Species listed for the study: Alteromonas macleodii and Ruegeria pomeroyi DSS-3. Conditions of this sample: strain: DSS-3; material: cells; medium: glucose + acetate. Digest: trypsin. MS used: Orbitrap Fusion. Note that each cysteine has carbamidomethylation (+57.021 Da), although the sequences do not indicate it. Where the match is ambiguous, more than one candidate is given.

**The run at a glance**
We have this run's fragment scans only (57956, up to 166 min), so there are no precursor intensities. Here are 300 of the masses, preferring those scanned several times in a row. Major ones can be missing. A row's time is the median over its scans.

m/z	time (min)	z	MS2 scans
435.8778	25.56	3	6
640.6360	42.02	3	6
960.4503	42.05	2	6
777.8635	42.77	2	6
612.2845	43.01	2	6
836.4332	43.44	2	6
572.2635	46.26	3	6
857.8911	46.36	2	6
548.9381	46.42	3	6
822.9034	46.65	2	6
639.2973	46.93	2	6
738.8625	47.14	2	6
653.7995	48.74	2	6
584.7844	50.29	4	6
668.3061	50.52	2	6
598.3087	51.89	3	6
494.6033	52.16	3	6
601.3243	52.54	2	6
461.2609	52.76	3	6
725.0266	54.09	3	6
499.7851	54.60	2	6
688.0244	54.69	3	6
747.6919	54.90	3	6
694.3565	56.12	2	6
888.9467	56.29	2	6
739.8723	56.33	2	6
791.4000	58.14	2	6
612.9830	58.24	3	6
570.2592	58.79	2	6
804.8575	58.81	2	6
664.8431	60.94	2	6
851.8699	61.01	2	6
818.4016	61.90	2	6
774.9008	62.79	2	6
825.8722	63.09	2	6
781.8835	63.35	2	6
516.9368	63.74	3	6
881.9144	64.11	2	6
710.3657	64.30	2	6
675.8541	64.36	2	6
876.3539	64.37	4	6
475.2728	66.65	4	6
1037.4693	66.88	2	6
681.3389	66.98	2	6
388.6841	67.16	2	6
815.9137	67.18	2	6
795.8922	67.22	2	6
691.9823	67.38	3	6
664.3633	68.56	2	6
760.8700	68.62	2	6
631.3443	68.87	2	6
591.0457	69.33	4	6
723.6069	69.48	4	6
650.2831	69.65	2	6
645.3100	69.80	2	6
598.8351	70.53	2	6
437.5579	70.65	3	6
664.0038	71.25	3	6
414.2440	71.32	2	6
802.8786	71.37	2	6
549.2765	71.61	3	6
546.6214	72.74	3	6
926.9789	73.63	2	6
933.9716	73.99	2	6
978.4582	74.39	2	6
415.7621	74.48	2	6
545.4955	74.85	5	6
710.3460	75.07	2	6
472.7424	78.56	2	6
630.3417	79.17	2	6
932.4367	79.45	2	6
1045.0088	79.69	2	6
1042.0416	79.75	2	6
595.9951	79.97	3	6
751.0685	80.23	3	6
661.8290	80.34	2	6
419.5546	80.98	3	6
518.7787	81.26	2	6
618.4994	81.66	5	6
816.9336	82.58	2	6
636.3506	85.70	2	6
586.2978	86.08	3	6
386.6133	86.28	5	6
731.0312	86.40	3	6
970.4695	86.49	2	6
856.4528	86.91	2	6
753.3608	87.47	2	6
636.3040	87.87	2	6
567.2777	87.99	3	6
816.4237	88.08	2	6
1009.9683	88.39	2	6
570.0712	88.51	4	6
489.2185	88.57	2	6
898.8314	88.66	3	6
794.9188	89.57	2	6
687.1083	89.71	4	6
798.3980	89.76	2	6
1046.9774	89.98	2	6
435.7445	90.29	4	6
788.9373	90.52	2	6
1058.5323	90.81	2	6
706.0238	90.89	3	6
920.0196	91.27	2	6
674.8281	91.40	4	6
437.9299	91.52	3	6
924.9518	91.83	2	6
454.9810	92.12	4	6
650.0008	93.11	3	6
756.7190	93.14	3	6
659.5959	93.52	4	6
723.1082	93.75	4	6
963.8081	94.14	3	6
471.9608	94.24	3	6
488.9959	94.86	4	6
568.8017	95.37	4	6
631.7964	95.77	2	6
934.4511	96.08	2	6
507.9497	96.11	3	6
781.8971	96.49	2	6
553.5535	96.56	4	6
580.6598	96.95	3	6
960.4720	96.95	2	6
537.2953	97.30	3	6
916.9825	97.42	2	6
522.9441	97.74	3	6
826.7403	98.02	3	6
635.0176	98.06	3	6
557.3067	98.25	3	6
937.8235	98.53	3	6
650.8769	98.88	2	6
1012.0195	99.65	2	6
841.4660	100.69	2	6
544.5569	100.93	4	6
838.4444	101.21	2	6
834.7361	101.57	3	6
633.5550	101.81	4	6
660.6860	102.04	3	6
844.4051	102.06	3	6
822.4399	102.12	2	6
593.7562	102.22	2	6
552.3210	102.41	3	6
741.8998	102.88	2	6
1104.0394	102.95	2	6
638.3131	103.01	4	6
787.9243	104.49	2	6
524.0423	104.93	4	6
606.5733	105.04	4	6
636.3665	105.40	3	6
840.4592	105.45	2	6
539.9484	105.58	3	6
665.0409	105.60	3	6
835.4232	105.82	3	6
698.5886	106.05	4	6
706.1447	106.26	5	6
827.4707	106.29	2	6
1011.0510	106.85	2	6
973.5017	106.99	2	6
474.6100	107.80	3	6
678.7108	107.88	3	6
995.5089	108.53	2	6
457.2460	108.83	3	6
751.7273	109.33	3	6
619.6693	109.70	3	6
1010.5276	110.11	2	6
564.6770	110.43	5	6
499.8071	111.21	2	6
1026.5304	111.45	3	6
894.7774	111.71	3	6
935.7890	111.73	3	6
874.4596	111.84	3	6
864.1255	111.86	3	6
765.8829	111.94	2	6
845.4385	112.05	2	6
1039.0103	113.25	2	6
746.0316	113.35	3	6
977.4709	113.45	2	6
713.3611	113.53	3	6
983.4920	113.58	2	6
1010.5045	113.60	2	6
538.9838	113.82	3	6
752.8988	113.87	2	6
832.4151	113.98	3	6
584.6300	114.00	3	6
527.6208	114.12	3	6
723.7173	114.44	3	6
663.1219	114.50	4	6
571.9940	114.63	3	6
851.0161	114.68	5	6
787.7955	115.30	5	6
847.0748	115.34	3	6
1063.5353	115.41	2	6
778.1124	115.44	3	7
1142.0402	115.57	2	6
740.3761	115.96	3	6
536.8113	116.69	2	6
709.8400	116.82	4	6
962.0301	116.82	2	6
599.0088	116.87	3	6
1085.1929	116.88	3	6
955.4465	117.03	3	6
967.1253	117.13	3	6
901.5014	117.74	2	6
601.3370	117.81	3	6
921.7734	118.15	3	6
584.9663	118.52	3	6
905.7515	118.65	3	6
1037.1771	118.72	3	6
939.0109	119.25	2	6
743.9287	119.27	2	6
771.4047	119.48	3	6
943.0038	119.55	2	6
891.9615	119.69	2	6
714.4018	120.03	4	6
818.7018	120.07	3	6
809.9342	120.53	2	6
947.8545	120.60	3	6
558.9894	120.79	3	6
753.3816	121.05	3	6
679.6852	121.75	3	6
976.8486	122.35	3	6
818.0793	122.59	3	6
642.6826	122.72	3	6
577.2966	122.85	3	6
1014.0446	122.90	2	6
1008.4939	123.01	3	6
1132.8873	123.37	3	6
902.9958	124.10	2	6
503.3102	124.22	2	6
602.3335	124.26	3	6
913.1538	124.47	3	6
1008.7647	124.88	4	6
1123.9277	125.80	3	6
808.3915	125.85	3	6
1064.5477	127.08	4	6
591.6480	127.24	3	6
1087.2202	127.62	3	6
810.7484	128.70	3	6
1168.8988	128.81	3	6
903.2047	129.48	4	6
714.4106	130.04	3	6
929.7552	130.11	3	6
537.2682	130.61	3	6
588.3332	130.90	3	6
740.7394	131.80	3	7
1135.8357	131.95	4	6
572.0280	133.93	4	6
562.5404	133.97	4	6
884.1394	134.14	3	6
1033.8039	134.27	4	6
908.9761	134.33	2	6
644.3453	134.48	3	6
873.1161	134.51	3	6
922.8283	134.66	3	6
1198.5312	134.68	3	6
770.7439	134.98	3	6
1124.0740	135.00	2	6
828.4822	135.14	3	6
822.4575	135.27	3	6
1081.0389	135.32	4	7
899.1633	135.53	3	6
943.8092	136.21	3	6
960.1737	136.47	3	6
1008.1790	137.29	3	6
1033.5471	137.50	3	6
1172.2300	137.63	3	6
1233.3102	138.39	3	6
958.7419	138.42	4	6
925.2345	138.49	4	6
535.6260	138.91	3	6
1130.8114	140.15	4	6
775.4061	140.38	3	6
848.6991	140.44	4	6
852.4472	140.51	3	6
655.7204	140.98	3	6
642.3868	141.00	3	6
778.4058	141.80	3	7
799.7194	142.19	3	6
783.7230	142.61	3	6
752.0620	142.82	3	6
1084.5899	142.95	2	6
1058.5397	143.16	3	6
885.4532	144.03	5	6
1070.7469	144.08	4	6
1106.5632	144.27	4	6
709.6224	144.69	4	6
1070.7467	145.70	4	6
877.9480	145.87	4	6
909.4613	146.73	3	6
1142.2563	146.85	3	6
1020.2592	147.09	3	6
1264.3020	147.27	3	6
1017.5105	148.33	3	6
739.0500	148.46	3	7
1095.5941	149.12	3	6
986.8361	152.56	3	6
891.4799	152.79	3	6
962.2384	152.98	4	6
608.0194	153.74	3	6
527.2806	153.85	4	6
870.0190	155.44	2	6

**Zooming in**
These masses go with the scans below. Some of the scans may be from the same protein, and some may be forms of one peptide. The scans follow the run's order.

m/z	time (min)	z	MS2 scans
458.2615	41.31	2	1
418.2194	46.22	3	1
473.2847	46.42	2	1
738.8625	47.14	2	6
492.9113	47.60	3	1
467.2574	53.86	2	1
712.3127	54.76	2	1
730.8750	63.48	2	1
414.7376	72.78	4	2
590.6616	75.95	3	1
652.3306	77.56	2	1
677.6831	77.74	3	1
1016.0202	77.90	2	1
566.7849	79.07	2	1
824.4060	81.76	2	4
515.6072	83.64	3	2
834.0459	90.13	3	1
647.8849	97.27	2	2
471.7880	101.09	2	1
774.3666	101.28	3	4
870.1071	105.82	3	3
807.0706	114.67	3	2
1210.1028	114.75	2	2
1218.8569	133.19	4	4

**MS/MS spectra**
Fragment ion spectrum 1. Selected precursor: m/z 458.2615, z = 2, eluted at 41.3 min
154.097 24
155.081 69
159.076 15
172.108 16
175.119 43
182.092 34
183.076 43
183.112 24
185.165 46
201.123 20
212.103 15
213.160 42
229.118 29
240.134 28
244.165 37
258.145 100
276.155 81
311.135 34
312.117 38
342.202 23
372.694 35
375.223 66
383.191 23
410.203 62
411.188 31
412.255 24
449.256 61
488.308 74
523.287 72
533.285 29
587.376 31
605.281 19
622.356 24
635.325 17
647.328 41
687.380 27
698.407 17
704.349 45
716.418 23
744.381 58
Peptide: QAEVLVEK
Chance of being right: 99%
Interpreted peaks:
- 172.11: a2
- 182.09: b2-18
- 183.08: b2-17
- 185.17: int(VL-28)
- 201.12: int(EV-28)
- 213.16: int(VL)
- 229.12: int(EV)
- 258.15: y2-18
- 276.16: y2
- 311.14: b3-18
- 312.12: b3-17
- 342.20: int(EVL)
- 375.22: y3
- 410.20: b4-18
- 411.19: b4-17
- 449.26: p-18^2
- 488.31: y4
- 523.29: b5-18
- 587.38: y5
- 622.36: b6-18
- 698.41: y6-18
- 716.42: y6

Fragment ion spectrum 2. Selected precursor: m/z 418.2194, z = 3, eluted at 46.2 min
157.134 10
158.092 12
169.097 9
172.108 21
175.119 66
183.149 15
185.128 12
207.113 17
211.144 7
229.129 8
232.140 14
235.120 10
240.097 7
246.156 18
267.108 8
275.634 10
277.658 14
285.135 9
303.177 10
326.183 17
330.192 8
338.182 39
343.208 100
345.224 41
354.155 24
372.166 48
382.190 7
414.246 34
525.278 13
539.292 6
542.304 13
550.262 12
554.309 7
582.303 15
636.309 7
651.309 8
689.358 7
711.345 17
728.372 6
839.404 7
Peptide: SFHPIEQAPAR
Chance of being right: 99%
Interpreted peaks:
- 158.09: y1-17
- 169.10: int(AP)
- 172.11: y3^2
- 175.12: y1
- 183.15: int(PI-28)
- 207.11: a2
- 211.14: int(PI)
- 229.13: y2-17
- 235.12: int(HP)
- 246.16: y2
- 285.14: int(FH)
- 326.18: y3-17
- 343.21: y3
- 354.16: b3-18
- 372.17: b3
- 414.25: y4
- 525.28: y5-17
- 542.30: y5
- 554.31: a5
- 582.30: b5
- 711.35: b6
- 839.40: b7

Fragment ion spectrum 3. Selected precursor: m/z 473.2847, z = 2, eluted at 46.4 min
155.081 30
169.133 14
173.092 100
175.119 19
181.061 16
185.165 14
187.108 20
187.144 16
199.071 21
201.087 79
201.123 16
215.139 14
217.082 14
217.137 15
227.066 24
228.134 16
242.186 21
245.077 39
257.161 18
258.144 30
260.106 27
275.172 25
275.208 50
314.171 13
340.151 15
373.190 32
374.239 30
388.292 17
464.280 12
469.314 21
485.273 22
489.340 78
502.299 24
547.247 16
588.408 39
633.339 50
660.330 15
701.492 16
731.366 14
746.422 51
Peptide: EDLVTLKK
Chance of being right: 99%
Interpreted peaks:
- 217.08: a2
- 227.07: b2-18
- 245.08: b2
- 275.21: y2
- 340.15: b3-18
- 388.29: y3
- 464.28: p-18^2
- 489.34: y4
- 588.41: y5
- 701.49: y6
Likely also present: AELMQVQK/2 at m/z 473.76, with b2 201.09, y2 275.17, b3 314.17, y3 374.24, y4 502.30, y5 633.34, y6 746.42

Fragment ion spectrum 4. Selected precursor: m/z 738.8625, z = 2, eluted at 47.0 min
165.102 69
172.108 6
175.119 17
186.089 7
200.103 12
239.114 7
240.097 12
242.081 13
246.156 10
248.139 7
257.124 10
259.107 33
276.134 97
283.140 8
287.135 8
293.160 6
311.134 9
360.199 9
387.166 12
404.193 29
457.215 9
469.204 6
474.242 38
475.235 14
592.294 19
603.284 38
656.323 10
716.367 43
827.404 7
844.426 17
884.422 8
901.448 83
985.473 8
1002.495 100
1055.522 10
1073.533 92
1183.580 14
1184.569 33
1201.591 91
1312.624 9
Peptide: FQQATGQLENNAR
Chance of being right: 99%
Interpreted peaks:
- 172.11: int(QA-28)
- 175.12: y1
- 186.09: int(GQ)
- 200.10: int(QA)
- 246.16: y2
- 248.14: a2
- 257.12: int(QQ)
- 259.11: b2-17
- 276.13: b2
- 287.14: int(TGQ)
- 360.20: y3
- 387.17: b3-17
- 404.19: b3
- 457.22: b4-18
- 474.24: y4
- 475.24: b4
- 592.29: y11-18^2
- 603.28: y5
- 656.32: y12-18^2
- 716.37: y6
- 827.40: y7-17
- 844.43: y7
- 884.42: y8-17
- 901.45: y8
- 985.47: b9-18
- 1002.50: y9
- 1055.52: y10-18
- 1073.53: y10
- 1183.58: y11-18
- 1184.57: y11-17
- 1201.59: y11
- 1312.62: y12-17

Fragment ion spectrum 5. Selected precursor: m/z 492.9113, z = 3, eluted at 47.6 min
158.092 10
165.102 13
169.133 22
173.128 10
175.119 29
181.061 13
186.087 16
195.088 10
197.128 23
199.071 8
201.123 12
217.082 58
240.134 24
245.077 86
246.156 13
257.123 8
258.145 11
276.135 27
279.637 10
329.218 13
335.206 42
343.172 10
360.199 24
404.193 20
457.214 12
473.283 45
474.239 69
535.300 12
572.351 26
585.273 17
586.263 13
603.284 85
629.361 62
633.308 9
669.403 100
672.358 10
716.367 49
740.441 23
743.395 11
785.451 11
Same neutral mass as scan 4, in a different charge state. Recurring here: scan 4's b2, b3, y1, y2, y3, y4, y5 and y6.
Peptide: FQQATGQLENNAR
Chance of being right: 99%
Interpreted peaks:
- 158.09: y1-17
- 175.12: y1
- 246.16: y2
- 276.14: b2
- 343.17: y3-17
- 360.20: y3
- 404.19: b3
- 457.21: b4-18
- 474.24: y4
- 585.27: y5-18
- 586.26: y5-17
- 603.28: y5
- 716.37: y6
Likely also present: DEAPVLNAR/2 at m/z 492.76, with b2 245.08, y4 473.28, y5 572.35, y6 669.40, y7 740.44

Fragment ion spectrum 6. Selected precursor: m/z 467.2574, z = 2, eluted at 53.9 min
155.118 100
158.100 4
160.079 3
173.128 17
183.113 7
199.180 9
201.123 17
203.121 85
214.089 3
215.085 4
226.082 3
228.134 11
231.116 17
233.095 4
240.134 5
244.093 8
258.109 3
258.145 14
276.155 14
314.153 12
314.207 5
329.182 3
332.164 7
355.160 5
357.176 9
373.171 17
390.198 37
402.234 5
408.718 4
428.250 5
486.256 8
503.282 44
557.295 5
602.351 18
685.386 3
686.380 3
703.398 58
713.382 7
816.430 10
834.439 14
Peptide: VMTVLNEK
Chance of being right: 99%
Interpreted peaks:
- 173.13: int(TV-28)
- 183.11: int(TV-18)
- 201.12: int(TV)
- 203.12: a2
- 215.09: int(MT-18)
- 226.08: int(NE-18)
- 228.13: int(LN)
- 231.12: b2
- 233.10: int(MT)
- 244.09: int(NE)
- 258.15: y2-18
- 276.16: y2
- 314.15: b3-18
- 314.21: int(TVL)
- 332.16: b3
- 357.18: int(LNE)
- 373.17: y3-17
- 390.20: y3
- 408.72: y7-18^2
- 428.25: int(TVLN)
- 486.26: y4-17
- 503.28: y4
- 602.35: y5
- 685.39: y6-18
- 703.40: y6
- 816.43: y7-18
- 834.44: y7

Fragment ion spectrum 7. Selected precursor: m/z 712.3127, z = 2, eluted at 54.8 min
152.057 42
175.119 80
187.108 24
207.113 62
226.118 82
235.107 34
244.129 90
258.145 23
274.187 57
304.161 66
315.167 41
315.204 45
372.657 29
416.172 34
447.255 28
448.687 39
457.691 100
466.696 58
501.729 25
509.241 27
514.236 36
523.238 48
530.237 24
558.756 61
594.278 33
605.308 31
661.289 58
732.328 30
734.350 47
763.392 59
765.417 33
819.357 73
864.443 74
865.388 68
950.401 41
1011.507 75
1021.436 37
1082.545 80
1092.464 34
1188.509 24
Peptide: no confident match
Seems to contain ions of: VSGVAFTGSTATAQK/2 at m/z 712.87, with b2 187.11, b3 244.13, y4 447.26, y8 763.39, y9 864.44, y10 1011.51, y11 1082.55

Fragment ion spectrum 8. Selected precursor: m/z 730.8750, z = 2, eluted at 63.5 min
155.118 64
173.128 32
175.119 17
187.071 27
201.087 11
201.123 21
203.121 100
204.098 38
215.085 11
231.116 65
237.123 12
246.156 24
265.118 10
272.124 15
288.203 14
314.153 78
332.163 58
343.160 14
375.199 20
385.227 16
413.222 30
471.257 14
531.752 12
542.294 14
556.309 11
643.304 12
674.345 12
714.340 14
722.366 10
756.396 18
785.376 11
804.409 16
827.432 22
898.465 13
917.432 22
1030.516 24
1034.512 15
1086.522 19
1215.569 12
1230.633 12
Compared with scan 6, the neutral mass is about 527.24 Da heavier. Shared peaks include scan 6's b2 and b3. Shifted by that mass: scan 6's y3 to 917.43 (y9 here), y4 to 1030.52 (y10 here), y6 to 1230.63 (y12 here).
Peptide: VMTVLNEKAAEAAN
Chance of being right: 90%
Interpreted peaks:
- 173.13: int(TV-28)
- 187.07: y2-17
- 201.09: int(AE)
- 201.12: int(TV)
- 203.12: a2
- 204.10: y2
- 231.12: b2
- 272.12: int(AAE)
- 314.15: b3-18
- 332.16: b3
- 343.16: int(AAEA)
- 413.22: b4-18
- 674.35: y7
- 722.37: p-17^2
- 785.38: y8-18
- 898.47: b8-17
- 917.43: y9
- 1030.52: y10
- 1230.63: y12

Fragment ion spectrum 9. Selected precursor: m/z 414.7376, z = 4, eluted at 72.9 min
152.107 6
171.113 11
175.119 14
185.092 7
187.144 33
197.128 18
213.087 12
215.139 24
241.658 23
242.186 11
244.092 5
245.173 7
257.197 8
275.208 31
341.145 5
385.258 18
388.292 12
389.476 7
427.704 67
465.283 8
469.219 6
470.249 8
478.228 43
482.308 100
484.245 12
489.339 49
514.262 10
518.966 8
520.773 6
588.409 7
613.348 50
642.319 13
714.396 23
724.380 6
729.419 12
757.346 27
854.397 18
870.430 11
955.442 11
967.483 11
Against scan 3, the neutral mass is about 710.37 Da heavier. Shared peaks include that scan's y2, y3, y4 and y5. Moved by the same mass: scan 3's b2 to 955.44 (b8 here).
Peptide: TPDQLREDLVTLKK
Chance of being right: 99%
Interpreted peaks:
- 171.11: a2
- 245.17: y4^2
- 257.20: y2-18
- 275.21: y2
- 341.15: int(PDQ)
- 388.29: y3
- 389.48: y13^4
- 469.22: b8-18^2
- 478.23: b8^2
- 489.34: y4
- 514.26: int(LRED)
- 518.97: y13^3
- 588.41: y5
- 729.42: y12^2
- 955.44: b8
Likely also present: LTMPPLR/2 at m/z 414.24, with y1 175.12, b2 215.14, y3 385.26, y4 482.31, y5 613.35, y6 714.40

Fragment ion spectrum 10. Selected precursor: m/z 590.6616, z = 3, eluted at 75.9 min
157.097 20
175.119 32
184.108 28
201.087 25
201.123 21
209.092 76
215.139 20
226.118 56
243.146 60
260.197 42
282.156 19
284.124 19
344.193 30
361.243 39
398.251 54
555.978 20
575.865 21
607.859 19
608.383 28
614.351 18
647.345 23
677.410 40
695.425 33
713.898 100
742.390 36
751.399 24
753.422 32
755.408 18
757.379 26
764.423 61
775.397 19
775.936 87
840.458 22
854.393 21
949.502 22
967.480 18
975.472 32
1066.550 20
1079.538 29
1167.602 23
Peptide: NKTPDQLREDLVTLK
Chance of being right: 90%
Interpreted peaks:
- 226.12: b2-17
- 243.15: b2
- 260.20: y2
- 344.19: b3
- 361.24: y3
- 398.25: int(QLR)
- 607.86: y10^2
- 713.90: y12^2
- 764.42: y13^2

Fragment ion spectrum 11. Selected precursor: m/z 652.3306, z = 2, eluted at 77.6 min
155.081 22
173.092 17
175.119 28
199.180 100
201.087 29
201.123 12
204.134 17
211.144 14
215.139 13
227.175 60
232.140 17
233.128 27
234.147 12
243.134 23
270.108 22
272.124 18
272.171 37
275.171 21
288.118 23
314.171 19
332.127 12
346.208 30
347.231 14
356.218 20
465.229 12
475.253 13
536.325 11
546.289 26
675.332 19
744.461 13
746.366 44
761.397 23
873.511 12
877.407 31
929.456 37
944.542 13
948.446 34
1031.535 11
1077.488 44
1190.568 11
Peptide: ILEAMAEAEAAGK
Chance of being right: 99%
Interpreted peaks:
- 199.18: a2
- 201.09: int(EA)
- 204.13: y2
- 215.14: int(LE-28)
- 227.18: b2
- 243.13: int(LE)
- 272.12: int(AEA)
- 275.17: y3
- 314.17: int(LEA)
- 332.13: int(EAM)
- 346.21: y4
- 356.22: b3
- 475.25: y5
- 546.29: y6
- 675.33: y7
- 746.37: y8
- 877.41: y9
- 948.45: y10
- 1077.49: y11
- 1190.57: y12
Likely also present: ATDAAEVQAVLSK/2 at m/z 651.85, with b2 173.09, b3 288.12, y3 347.23, y7 744.46, y9 944.54

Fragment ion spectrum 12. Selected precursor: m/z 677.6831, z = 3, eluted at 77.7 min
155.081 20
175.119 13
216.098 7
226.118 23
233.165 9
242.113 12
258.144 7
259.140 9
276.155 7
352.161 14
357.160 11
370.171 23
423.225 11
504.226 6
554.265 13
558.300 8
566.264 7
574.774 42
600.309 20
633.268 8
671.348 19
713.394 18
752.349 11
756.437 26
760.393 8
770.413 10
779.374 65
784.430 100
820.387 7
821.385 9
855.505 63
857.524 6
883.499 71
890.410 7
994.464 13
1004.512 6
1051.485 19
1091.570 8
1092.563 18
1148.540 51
Peptide: LNRSELAVPGSQPQMFEK
Chance of being right: 99%
Interpreted peaks:
- 155.08: int(PG)
- 216.10: int(SQ)
- 226.12: int(QP)
- 242.11: int(PGS)
- 258.14: y2-18
- 276.16: y2
- 357.16: int(PQM)
- 370.17: int(PGSQ)
- 423.23: y3
- 504.23: int(PQMF)
- 554.27: y4
- 566.26: y10-17^2
- 574.77: y10^2
- 600.31: b5
- 633.27: int(PQMFE)
- 713.39: b6
- 756.44: a7
- 779.37: y6
- 784.43: b7
- 855.51: a8
- 883.50: b8
- 890.41: y7-17
- 994.46: y8
- 1051.49: y9
- 1148.54: y10

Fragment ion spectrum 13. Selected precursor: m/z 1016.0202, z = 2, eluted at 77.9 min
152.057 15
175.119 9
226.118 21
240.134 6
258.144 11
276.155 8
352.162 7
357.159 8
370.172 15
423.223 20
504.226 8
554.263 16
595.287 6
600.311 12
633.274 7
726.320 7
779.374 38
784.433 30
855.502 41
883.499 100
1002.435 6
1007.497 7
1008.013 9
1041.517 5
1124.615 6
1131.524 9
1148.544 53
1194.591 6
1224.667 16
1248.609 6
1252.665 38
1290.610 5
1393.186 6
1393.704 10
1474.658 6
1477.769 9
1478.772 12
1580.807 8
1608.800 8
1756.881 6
Same neutral mass as scan 12, in a different charge state and at about the same time. Recurring here: that scan's b5, b7, b8, y2, y3, y4, y6 and y10.
Peptide: LNRSELAVPGSQPQMFEK
Chance of being right: 90%
Interpreted peaks:
- 226.12: int(QP)
- 258.14: y2-18
- 276.16: y2
- 357.16: int(PQM)
- 370.17: int(PGSQ)
- 423.22: y3
- 504.23: int(PQMF)
- 554.26: y4
- 595.29: int(PGSQPQ)
- 600.31: b5
- 633.27: int(PQMFE)
- 779.37: y6
- 784.43: b7
- 855.50: a8
- 883.50: b8
- 1007.50: p-17^2
- 1124.62: b11
- 1131.52: y10-17
- 1148.54: y10
- 1224.67: a12
- 1252.67: b12
- 1477.77: b14
- 1478.77: b14+i
- 1608.80: b15

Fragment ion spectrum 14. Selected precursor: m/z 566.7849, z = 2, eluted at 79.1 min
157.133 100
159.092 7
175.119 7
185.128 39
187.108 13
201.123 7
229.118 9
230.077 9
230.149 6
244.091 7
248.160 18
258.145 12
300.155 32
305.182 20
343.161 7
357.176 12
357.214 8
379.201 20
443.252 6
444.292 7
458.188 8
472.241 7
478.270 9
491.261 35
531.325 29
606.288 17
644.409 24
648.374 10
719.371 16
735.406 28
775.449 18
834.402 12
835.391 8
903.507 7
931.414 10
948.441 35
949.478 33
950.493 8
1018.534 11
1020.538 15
Peptide: ALNDLDWGTK
Chance of being right: 98%
Interpreted peaks:
- 157.13: a2
- 159.09: imm. W
- 185.13: b2
- 230.08: int(ND)
- 230.15: y2-18
- 248.16: y2
- 305.18: y3
- 343.16: int(LND)
- 458.19: int(NDLD)
- 491.26: y4
- 606.29: y5
- 719.37: y6
- 834.40: y7
- 931.41: y8-17
- 948.44: y8
Likely also present: IDQMISGIVR/2 at m/z 566.31, with y1 175.12, b2 229.12, b3 357.18, y4 444.29, y5 531.33, y6 644.41, y7 775.45, y8 903.51, y9 1018.53

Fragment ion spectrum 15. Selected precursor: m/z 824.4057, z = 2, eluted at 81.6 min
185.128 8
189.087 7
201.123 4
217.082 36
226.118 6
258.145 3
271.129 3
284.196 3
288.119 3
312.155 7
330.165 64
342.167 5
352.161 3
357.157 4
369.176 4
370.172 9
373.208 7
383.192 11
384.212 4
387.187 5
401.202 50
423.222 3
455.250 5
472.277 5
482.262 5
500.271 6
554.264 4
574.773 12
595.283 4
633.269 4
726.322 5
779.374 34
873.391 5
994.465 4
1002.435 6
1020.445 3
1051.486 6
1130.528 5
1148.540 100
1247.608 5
Relative to scan 13, the neutral mass is about 383.23 Da lighter. Shared peaks include scan 13's y3, y4, y6 and y10. Moved by the same mass: that scan's b5 to 217.08 (b2 here), b7 to 401.20 (b4 here), b8 to 500.27 (b5 here).
Peptide: SELAVPGSQPQMFEK
Chance of being right: 99%
Interpreted peaks:
- 185.13: int(LA)
- 189.09: a2
- 217.08: b2
- 226.12: int(QP)
- 258.15: y2-18
- 284.20: int(LAV)
- 312.16: b3-18
- 330.17: b3
- 357.16: int(PQM)
- 370.17: int(PGSQ)
- 373.21: a4
- 383.19: b4-18
- 401.20: b4
- 423.22: y3
- 472.28: a5
- 482.26: b5-18
- 500.27: b5
- 554.26: y4
- 574.77: y10^2
- 595.28: int(PGSQPQ)
- 633.27: int(PQMFE)
- 779.37: y6
- 994.47: y8
- 1051.49: y9
- 1130.53: y10-18
- 1148.54: y10
- 1247.61: y11

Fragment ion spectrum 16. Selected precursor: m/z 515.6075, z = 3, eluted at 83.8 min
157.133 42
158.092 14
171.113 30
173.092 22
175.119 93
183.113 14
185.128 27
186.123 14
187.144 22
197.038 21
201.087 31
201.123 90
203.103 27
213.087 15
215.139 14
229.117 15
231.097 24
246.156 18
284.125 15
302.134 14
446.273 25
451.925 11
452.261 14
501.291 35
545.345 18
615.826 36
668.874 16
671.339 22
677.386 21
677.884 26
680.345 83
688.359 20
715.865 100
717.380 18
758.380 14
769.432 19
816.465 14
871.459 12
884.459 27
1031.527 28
Peptide: VAETLFDSHVASLR
Chance of being right: 98%
Interpreted peaks:
- 158.09: y1-17
- 171.11: b2
- 175.12: y1
- 284.13: int(AET-18)
- 302.13: int(AET)
- 446.27: y4
- 545.35: y5
- 758.38: b7-18
- 769.43: y7
- 884.46: y8
- 1031.53: y9

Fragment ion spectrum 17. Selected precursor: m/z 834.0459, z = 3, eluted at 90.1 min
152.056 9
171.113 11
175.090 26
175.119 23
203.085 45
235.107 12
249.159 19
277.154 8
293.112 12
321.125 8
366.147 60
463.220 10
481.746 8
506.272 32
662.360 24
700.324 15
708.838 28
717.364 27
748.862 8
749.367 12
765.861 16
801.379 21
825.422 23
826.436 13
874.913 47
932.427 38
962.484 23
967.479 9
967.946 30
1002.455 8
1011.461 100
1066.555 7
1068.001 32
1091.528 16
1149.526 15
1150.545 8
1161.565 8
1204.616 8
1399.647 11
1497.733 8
Peptide: MAYLSADFANPTGETVDEAGRER
Chance of being right: 90%
Interpreted peaks:
- 175.09: a2
- 175.12: y1
- 203.09: b2
- 235.11: int(AY)
- 249.16: int(YL-28)
- 277.15: int(YL)
- 366.15: b3
- 708.84: y13^2
- 717.36: y6
- 765.86: y14^2
- 801.38: y15^2
- 874.91: y16^2
- 932.43: y17^2
- 967.95: y18^2
- 1002.46: y19-18^2
- 1011.46: y19^2
- 1068.00: y20^2
- 1149.53: y21^2
- 1399.65: y13-17

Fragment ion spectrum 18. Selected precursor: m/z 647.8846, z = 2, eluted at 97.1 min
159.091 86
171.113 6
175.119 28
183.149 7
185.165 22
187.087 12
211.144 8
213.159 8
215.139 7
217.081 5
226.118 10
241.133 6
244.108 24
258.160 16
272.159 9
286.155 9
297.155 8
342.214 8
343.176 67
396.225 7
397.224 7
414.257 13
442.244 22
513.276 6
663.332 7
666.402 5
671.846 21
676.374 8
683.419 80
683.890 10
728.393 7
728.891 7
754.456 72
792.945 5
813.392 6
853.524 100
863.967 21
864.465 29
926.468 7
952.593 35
Peptide: VGWVVAPQAVIR
Chance of being right: 90%
Interpreted peaks:
- 159.09: imm. W
- 171.11: int(VA)
- 175.12: y1
- 185.17: int(VI-28)
- 213.16: int(VI)
- 226.12: int(PQ)
- 244.11: int(GW)
- 258.16: int(WV-28)
- 286.16: int(WV)
- 297.16: int(APQ)
- 342.21: y6^2
- 343.18: b3
- 396.23: int(VAPQ)
- 442.24: b4
- 683.42: y6
- 754.46: y7
- 853.52: y8
- 952.59: y9

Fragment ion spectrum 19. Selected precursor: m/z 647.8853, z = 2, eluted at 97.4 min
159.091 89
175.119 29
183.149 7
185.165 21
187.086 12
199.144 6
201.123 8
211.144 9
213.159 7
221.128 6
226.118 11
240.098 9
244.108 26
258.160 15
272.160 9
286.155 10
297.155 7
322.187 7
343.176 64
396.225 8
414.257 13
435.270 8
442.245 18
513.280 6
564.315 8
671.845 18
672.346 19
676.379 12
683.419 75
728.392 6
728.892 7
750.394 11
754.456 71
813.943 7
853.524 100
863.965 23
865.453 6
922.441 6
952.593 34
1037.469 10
Same precursor as scan 18 and at about the same time. The peaks in common include scan 18's b3, b4, y1, y6, y7, y8 and y9.
Peptide: VGWVVAPQAVIR
Chance of being right: 90%
Interpreted peaks:
- 159.09: imm. W
- 175.12: y1
- 185.17: int(VI-28)
- 199.14: int(VV)
- 213.16: int(VI)
- 226.12: int(PQ)
- 244.11: int(GW)
- 258.16: int(WV-28)
- 286.16: int(WV)
- 297.16: int(APQ)
- 343.18: b3
- 396.23: int(VAPQ)
- 442.25: b4
- 683.42: y6
- 754.46: y7
- 853.52: y8
- 952.59: y9

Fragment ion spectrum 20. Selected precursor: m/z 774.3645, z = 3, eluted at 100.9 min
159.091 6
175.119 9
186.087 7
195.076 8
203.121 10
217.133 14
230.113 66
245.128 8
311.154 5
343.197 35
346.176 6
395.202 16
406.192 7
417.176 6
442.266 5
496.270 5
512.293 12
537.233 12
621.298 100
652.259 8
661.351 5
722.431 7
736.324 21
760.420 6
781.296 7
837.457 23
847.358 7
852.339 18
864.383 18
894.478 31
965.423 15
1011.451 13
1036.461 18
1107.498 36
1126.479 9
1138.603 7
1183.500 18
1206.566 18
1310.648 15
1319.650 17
Peptide: ANGLRPIDGPFGDFQDPEGYR
Chance of being right: 90%
Interpreted peaks:
- 175.12: y1
- 186.09: b2
- 217.13: int(PF-28)
- 245.13: int(PF)
- 311.15: y5^2
- 395.20: y3
- 417.18: int(DGPF)
- 496.27: b10^2
- 512.29: b5
- 621.30: y5
- 722.43: b7
- 736.32: y6
- 837.46: b8
- 847.36: y7-17
- 864.38: y7
- 894.48: b9
- 1011.45: y8
- 1126.48: y9
- 1138.60: b11
- 1183.50: y10
- 1310.65: b13
Likely also present: TQLVAALAEDMGSDK/2 at m/z 774.88, with b2 230.11, b3 343.20, y4 406.19, b4 442.27, y5 537.23, y6 652.26, y8 852.34, y9 965.42, y10 1036.46, y11 1107.50, y12 1206.57, y13 1319.65

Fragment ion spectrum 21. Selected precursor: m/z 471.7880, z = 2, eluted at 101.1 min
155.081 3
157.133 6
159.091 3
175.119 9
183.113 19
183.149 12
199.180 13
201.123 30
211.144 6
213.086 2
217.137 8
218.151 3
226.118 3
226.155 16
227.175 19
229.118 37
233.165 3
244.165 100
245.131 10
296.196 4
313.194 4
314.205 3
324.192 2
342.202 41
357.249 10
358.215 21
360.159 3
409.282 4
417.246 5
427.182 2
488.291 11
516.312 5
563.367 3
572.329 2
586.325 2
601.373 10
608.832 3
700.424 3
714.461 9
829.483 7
Peptide: LDLIMIPK
Chance of being right: 99%
Interpreted peaks:
- 183.15: int(IP-28)
- 199.18: int(LI-28)
- 201.12: a2
- 211.14: int(IP)
- 217.14: int(IM-28)
- 226.16: y2-18
- 227.18: int(LI)
- 229.12: b2
- 244.17: y2
- 245.13: int(IM)
- 314.21: a3
- 324.19: b3-18
- 342.20: b3
- 357.25: y3
- 358.22: int(LIM)
- 488.29: y4
- 586.33: b5
- 601.37: y5
- 714.46: y6
- 829.48: y7

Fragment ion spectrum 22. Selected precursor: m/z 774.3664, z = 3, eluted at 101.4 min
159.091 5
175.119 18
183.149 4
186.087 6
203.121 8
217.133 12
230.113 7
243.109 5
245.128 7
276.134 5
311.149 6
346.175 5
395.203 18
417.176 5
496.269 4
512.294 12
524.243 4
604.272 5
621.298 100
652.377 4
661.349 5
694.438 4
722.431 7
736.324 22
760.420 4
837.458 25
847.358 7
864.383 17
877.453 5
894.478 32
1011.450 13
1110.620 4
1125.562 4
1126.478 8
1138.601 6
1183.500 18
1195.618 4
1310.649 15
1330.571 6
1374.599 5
Same precursor as scan 20. The peaks in common include that scan's y3, y5, y5^2, y6, y7, y8, y9 and y10.
Peptide: ANGLRPIDGPFGDFQDPEGYR
Chance of being right: 99%
Interpreted peaks:
- 175.12: y1
- 186.09: b2
- 217.13: int(PF-28)
- 243.11: b3
- 245.13: int(PF)
- 276.13: int(FQ)
- 311.15: y5^2
- 395.20: y3
- 417.18: int(DGPF)
- 496.27: b10^2
- 512.29: b5
- 524.24: y4
- 604.27: y5-17
- 621.30: y5
- 694.44: a7
- 722.43: b7
- 736.32: y6
- 837.46: b8
- 847.36: y7-17
- 864.38: y7
- 877.45: b9-17
- 894.48: b9
- 1011.45: y8
- 1126.48: y9
- 1138.60: b11
- 1183.50: y10
- 1195.62: b12
- 1310.65: b13
- 1330.57: y11

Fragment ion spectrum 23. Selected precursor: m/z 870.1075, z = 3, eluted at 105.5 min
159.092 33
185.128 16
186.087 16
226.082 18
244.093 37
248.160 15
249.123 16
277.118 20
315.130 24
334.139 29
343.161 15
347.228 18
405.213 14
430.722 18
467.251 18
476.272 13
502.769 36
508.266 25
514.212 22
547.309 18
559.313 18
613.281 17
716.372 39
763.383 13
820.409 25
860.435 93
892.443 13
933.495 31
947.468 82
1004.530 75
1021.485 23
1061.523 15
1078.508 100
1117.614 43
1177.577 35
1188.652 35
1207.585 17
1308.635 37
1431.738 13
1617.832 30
Peptide: WAIHPSQIALANEVMSPSEAEVTK
Chance of being right: 99%
Interpreted peaks:
- 159.09: imm. W
- 185.13: int(AI)
- 186.09: int(AN)
- 226.08: int(NE-18)
- 244.09: int(NE)
- 248.16: y2
- 315.13: int(ANE)
- 343.16: int(NEV)
- 347.23: y3
- 430.72: y8^2
- 467.25: b8^2
- 476.27: y4
- 502.77: b9^2
- 508.27: b4
- 514.21: int(PSEAE)
- 547.31: y5
- 559.31: b10^2
- 613.28: int(PSEAEV)
- 716.37: b13^2
- 763.38: y7
- 820.41: b7
- 860.44: y8
- 933.50: b8
- 947.47: y9
- 1004.53: b9
- 1078.51: y10
- 1117.61: b10
- 1177.58: y11
- 1188.65: b11
- 1431.74: b13

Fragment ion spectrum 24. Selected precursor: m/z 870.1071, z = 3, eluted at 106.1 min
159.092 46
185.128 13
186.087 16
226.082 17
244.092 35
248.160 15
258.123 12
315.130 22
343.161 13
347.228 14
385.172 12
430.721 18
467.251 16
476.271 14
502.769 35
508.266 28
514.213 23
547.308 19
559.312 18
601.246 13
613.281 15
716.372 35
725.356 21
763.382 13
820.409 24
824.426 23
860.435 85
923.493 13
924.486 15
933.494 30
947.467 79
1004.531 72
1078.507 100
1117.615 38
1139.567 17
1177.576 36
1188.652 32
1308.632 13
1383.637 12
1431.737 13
Same precursor as scan 23. Recurring here: scan 23's y4, y5, y7, y8, y8^2, y9, y10 and y11.
Peptide: WAIHPSQIALANEVMSPSEAEVTK
Chance of being right: 99%
Interpreted peaks:
- 159.09: imm. W
- 185.13: int(AI)
- 186.09: int(AN)
- 226.08: int(NE-18)
- 244.09: int(NE)
- 248.16: y2
- 258.12: b2
- 315.13: int(ANE)
- 343.16: int(NEV)
- 347.23: y3
- 385.17: int(PSEA)
- 430.72: y8^2
- 467.25: b8^2
- 476.27: y4
- 502.77: b9^2
- 508.27: b4
- 514.21: int(PSEAE)
- 547.31: y5
- 559.31: b10^2
- 613.28: int(PSEAEV)
- 716.37: b13^2
- 763.38: y7
- 820.41: b7
- 860.44: y8
- 933.49: b8
- 947.47: y9
- 1004.53: b9
- 1078.51: y10
- 1117.62: b10
- 1177.58: y11
- 1188.65: b11
- 1431.74: b13

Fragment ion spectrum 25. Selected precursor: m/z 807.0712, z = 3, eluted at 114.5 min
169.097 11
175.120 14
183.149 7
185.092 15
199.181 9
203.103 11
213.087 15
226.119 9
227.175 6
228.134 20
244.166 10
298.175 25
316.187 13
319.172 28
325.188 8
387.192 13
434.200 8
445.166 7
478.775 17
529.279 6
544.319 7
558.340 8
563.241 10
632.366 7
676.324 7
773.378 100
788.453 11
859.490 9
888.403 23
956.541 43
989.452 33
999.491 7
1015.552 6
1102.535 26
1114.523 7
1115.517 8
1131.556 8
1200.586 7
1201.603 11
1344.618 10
Peptide: TTIIGGVNPDYSVLTDPLEDGSR
Chance of being right: 99%
Interpreted peaks:
- 175.12: y1
- 185.09: b2-18
- 199.18: int(II-28)
- 203.10: b2
- 213.09: int(PD)
- 227.18: int(II)
- 228.13: int(IGG)
- 298.18: b3-18
- 316.19: b3
- 319.17: y3
- 387.19: y7^2
- 434.20: y4
- 563.24: y5
- 676.32: y6
- 773.38: y7
- 888.40: y8
- 989.45: y9
- 1102.54: y10
- 1200.59: b12-18
- 1201.60: y11

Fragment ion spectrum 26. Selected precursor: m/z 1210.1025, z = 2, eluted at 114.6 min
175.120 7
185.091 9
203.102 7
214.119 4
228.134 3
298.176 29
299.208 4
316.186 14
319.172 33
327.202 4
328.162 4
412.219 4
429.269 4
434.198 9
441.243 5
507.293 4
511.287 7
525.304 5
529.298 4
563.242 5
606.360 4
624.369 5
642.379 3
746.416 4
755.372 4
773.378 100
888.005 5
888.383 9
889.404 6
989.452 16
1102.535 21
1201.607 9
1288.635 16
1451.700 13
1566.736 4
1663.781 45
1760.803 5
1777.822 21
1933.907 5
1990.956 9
Same neutral mass as scan 25, at another charge and at about the same time. The peaks in common include scan 25's y1, y3, y4, y5, y7, y9, y10 and y11.
Peptide: TTIIGGVNPDYSVLTDPLEDGSR
Chance of being right: 99%
Interpreted peaks:
- 175.12: y1
- 185.09: b2-18
- 203.10: b2
- 214.12: int(VN)
- 228.13: int(IGG)
- 298.18: b3-18
- 316.19: b3
- 319.17: y3
- 327.20: int(IGGV)
- 328.16: int(GGVN)
- 429.27: b4
- 434.20: y4
- 525.30: b6-18
- 563.24: y5
- 624.37: b7-18
- 642.38: b7
- 755.37: y7-18
- 773.38: y7
- 989.45: y9
- 1102.54: y10
- 1201.61: y11
- 1288.64: y12
- 1451.70: y13
- 1566.74: y14
- 1663.78: y15
- 1760.80: y16-17
- 1777.82: y16
- 1933.91: y18

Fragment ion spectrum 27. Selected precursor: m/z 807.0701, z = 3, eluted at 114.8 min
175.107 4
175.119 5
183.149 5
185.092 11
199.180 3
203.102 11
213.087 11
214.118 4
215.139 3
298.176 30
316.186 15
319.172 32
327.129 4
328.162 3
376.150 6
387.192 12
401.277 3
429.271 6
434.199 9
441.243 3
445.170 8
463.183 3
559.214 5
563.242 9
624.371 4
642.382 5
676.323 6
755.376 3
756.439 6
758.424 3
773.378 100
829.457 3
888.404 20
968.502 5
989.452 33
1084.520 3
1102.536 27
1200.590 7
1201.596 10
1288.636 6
Same neutral mass as scan 26, at another charge and at about the same time. The peaks in common include scan 26's y3, y4, y5, y7, y9, y10, y11 and y12.
Peptide: TTIIGGVNPDYSVLTDPLEDGSR
Chance of being right: 99%
Interpreted peaks:
- 175.11: a2
- 175.12: y1
- 185.09: b2-18
- 203.10: b2
- 213.09: int(PD)
- 214.12: int(VN)
- 215.14: int(TI)
- 298.18: b3-18
- 316.19: b3
- 319.17: y3
- 327.13: int(NPD)
- 328.16: int(GGVN)
- 376.15: int(PDY)
- 387.19: y7^2
- 401.28: a4
- 429.27: b4
- 434.20: y4
- 463.18: int(PDYS)
- 563.24: y5
- 624.37: b7-18
- 642.38: b7
- 676.32: y6
- 773.38: y7
- 888.40: y8
- 968.50: b10
- 989.45: y9
- 1084.52: y10-18
- 1102.54: y10
- 1200.59: b12-18
- 1201.60: y11
- 1288.64: y12

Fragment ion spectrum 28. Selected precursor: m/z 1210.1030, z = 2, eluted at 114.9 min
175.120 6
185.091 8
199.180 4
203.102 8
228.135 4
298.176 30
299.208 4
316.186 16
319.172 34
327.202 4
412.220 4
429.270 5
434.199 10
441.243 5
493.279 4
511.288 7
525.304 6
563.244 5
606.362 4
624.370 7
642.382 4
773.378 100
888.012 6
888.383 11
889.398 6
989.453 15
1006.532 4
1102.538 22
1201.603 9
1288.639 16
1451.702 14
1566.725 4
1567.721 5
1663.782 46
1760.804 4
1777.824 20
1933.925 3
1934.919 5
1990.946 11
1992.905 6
Same neutral mass as scan 25, at another charge and at about the same time. Recurring here: scan 25's y1, y3, y4, y5, y7, y9, y10 and y11.
Peptide: TTIIGGVNPDYSVLTDPLEDGSR
Chance of being right: 99%
Interpreted peaks:
- 175.12: y1
- 185.09: b2-18
- 203.10: b2
- 228.14: int(IGG)
- 298.18: b3-18
- 316.19: b3
- 319.17: y3
- 327.20: int(IGGV)
- 429.27: b4
- 434.20: y4
- 525.30: b6-18
- 563.24: y5
- 624.37: b7-18
- 642.38: b7
- 773.38: y7
- 989.45: y9
- 1102.54: y10
- 1201.60: y11
- 1288.64: y12
- 1451.70: y13
- 1566.73: y14
- 1567.72: y14+i
- 1663.78: y15
- 1760.80: y16-17
- 1777.82: y16
- 1933.93: y18
- 1934.92: y18+i
- 1990.95: y19

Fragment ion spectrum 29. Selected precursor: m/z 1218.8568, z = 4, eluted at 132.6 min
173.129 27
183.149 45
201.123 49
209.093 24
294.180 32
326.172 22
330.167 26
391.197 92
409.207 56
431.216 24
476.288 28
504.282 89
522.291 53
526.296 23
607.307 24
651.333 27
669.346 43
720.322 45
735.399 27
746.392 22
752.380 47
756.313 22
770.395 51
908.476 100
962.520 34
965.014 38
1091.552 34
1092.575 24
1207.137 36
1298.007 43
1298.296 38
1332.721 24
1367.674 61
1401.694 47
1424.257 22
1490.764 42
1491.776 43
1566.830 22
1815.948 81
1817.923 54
Peptide: unidentified

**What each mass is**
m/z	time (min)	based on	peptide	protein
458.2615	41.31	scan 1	QAEVLVEK	Citrate lyase, putative (Q5LT49)
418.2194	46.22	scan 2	SFHPIEQAPAR	Citrate lyase, putative (Q5LT49)
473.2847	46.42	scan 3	EDLVTLKK	rpmC
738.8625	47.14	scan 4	FQQATGQLENNAR	rpmC
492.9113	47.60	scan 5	FQQATGQLENNAR	rpmC
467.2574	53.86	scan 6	VMTVLNEK	rpmC
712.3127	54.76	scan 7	unknown	-
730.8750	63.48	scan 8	VMTVLNEKAAEAAN	rpmC
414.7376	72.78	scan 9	TPDQLREDLVTLKK	rpmC
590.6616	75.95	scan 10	NKTPDQLREDLVTLK	rpmC
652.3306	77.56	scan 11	ILEAMAEAEAAGK	Citrate lyase, putative (Q5LT49)
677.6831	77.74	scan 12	LNRSELAVPGSQPQMFEK	Citrate lyase, putative (Q5LT49)
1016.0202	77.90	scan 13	LNRSELAVPGSQPQMFEK	Citrate lyase, putative (Q5LT49)
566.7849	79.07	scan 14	ALNDLDWGTK	Citrate lyase, putative (Q5LT49)
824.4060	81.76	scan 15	SELAVPGSQPQMFEK	Citrate lyase, putative (Q5LT49)
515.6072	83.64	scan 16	VAETLFDSHVASLR	Aminotransferase, classes I and II (Q5LNH5)
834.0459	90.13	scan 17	MAYLSADFANPTGETVDEAGRER	Aminotransferase, classes I and II (Q5LNH5)
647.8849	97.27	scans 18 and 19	VGWVVAPQAVIR	Aminotransferase, classes I and II (Q5LNH5)
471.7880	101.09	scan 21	LDLIMIPK	Citrate lyase, putative (Q5LT49)
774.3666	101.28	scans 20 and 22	ANGLRPIDGPFGDFQDPEGYR	Citrate lyase, putative (Q5LT49)
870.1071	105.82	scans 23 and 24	WAIHPSQIALANEVMSPSEAEVTK	Citrate lyase, putative (Q5LT49)
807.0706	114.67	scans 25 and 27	TTIIGGVNPDYSVLTDPLEDGSR	Citrate lyase, putative (Q5LT49)
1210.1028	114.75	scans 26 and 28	TTIIGGVNPDYSVLTDPLEDGSR	Citrate lyase, putative (Q5LT49)
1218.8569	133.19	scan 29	unknown	-

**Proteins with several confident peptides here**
- Scans 1, 2, 11, 12, 13, 14, 15, 20, 21, 22, 23, 24, 25, 26, 27 and 28: 10 peptides of Citrate lyase, putative (SPO1565, Q5LT49). These scans cover residues 2-30, 62-71, 100-107, 177-199, 220-240, 255-278, 282-294 and 311-318 of its 325 residues.
- Scans 3, 4, 5, 6, 8, 9 and 10: 6 peptides of Large ribosomal subunit protein uL29 (rpmC, Q5LW50). These scans cover residues 8-23, 30-42 and 53-66 of its 66 residues.
- Scans 16, 17, 18 and 19: 3 peptides of Aminotransferase, classes I and II (SPO3230, Q5LNH5). These scans cover residues 169-191, 254-265 and 289-302 of its 402 residues.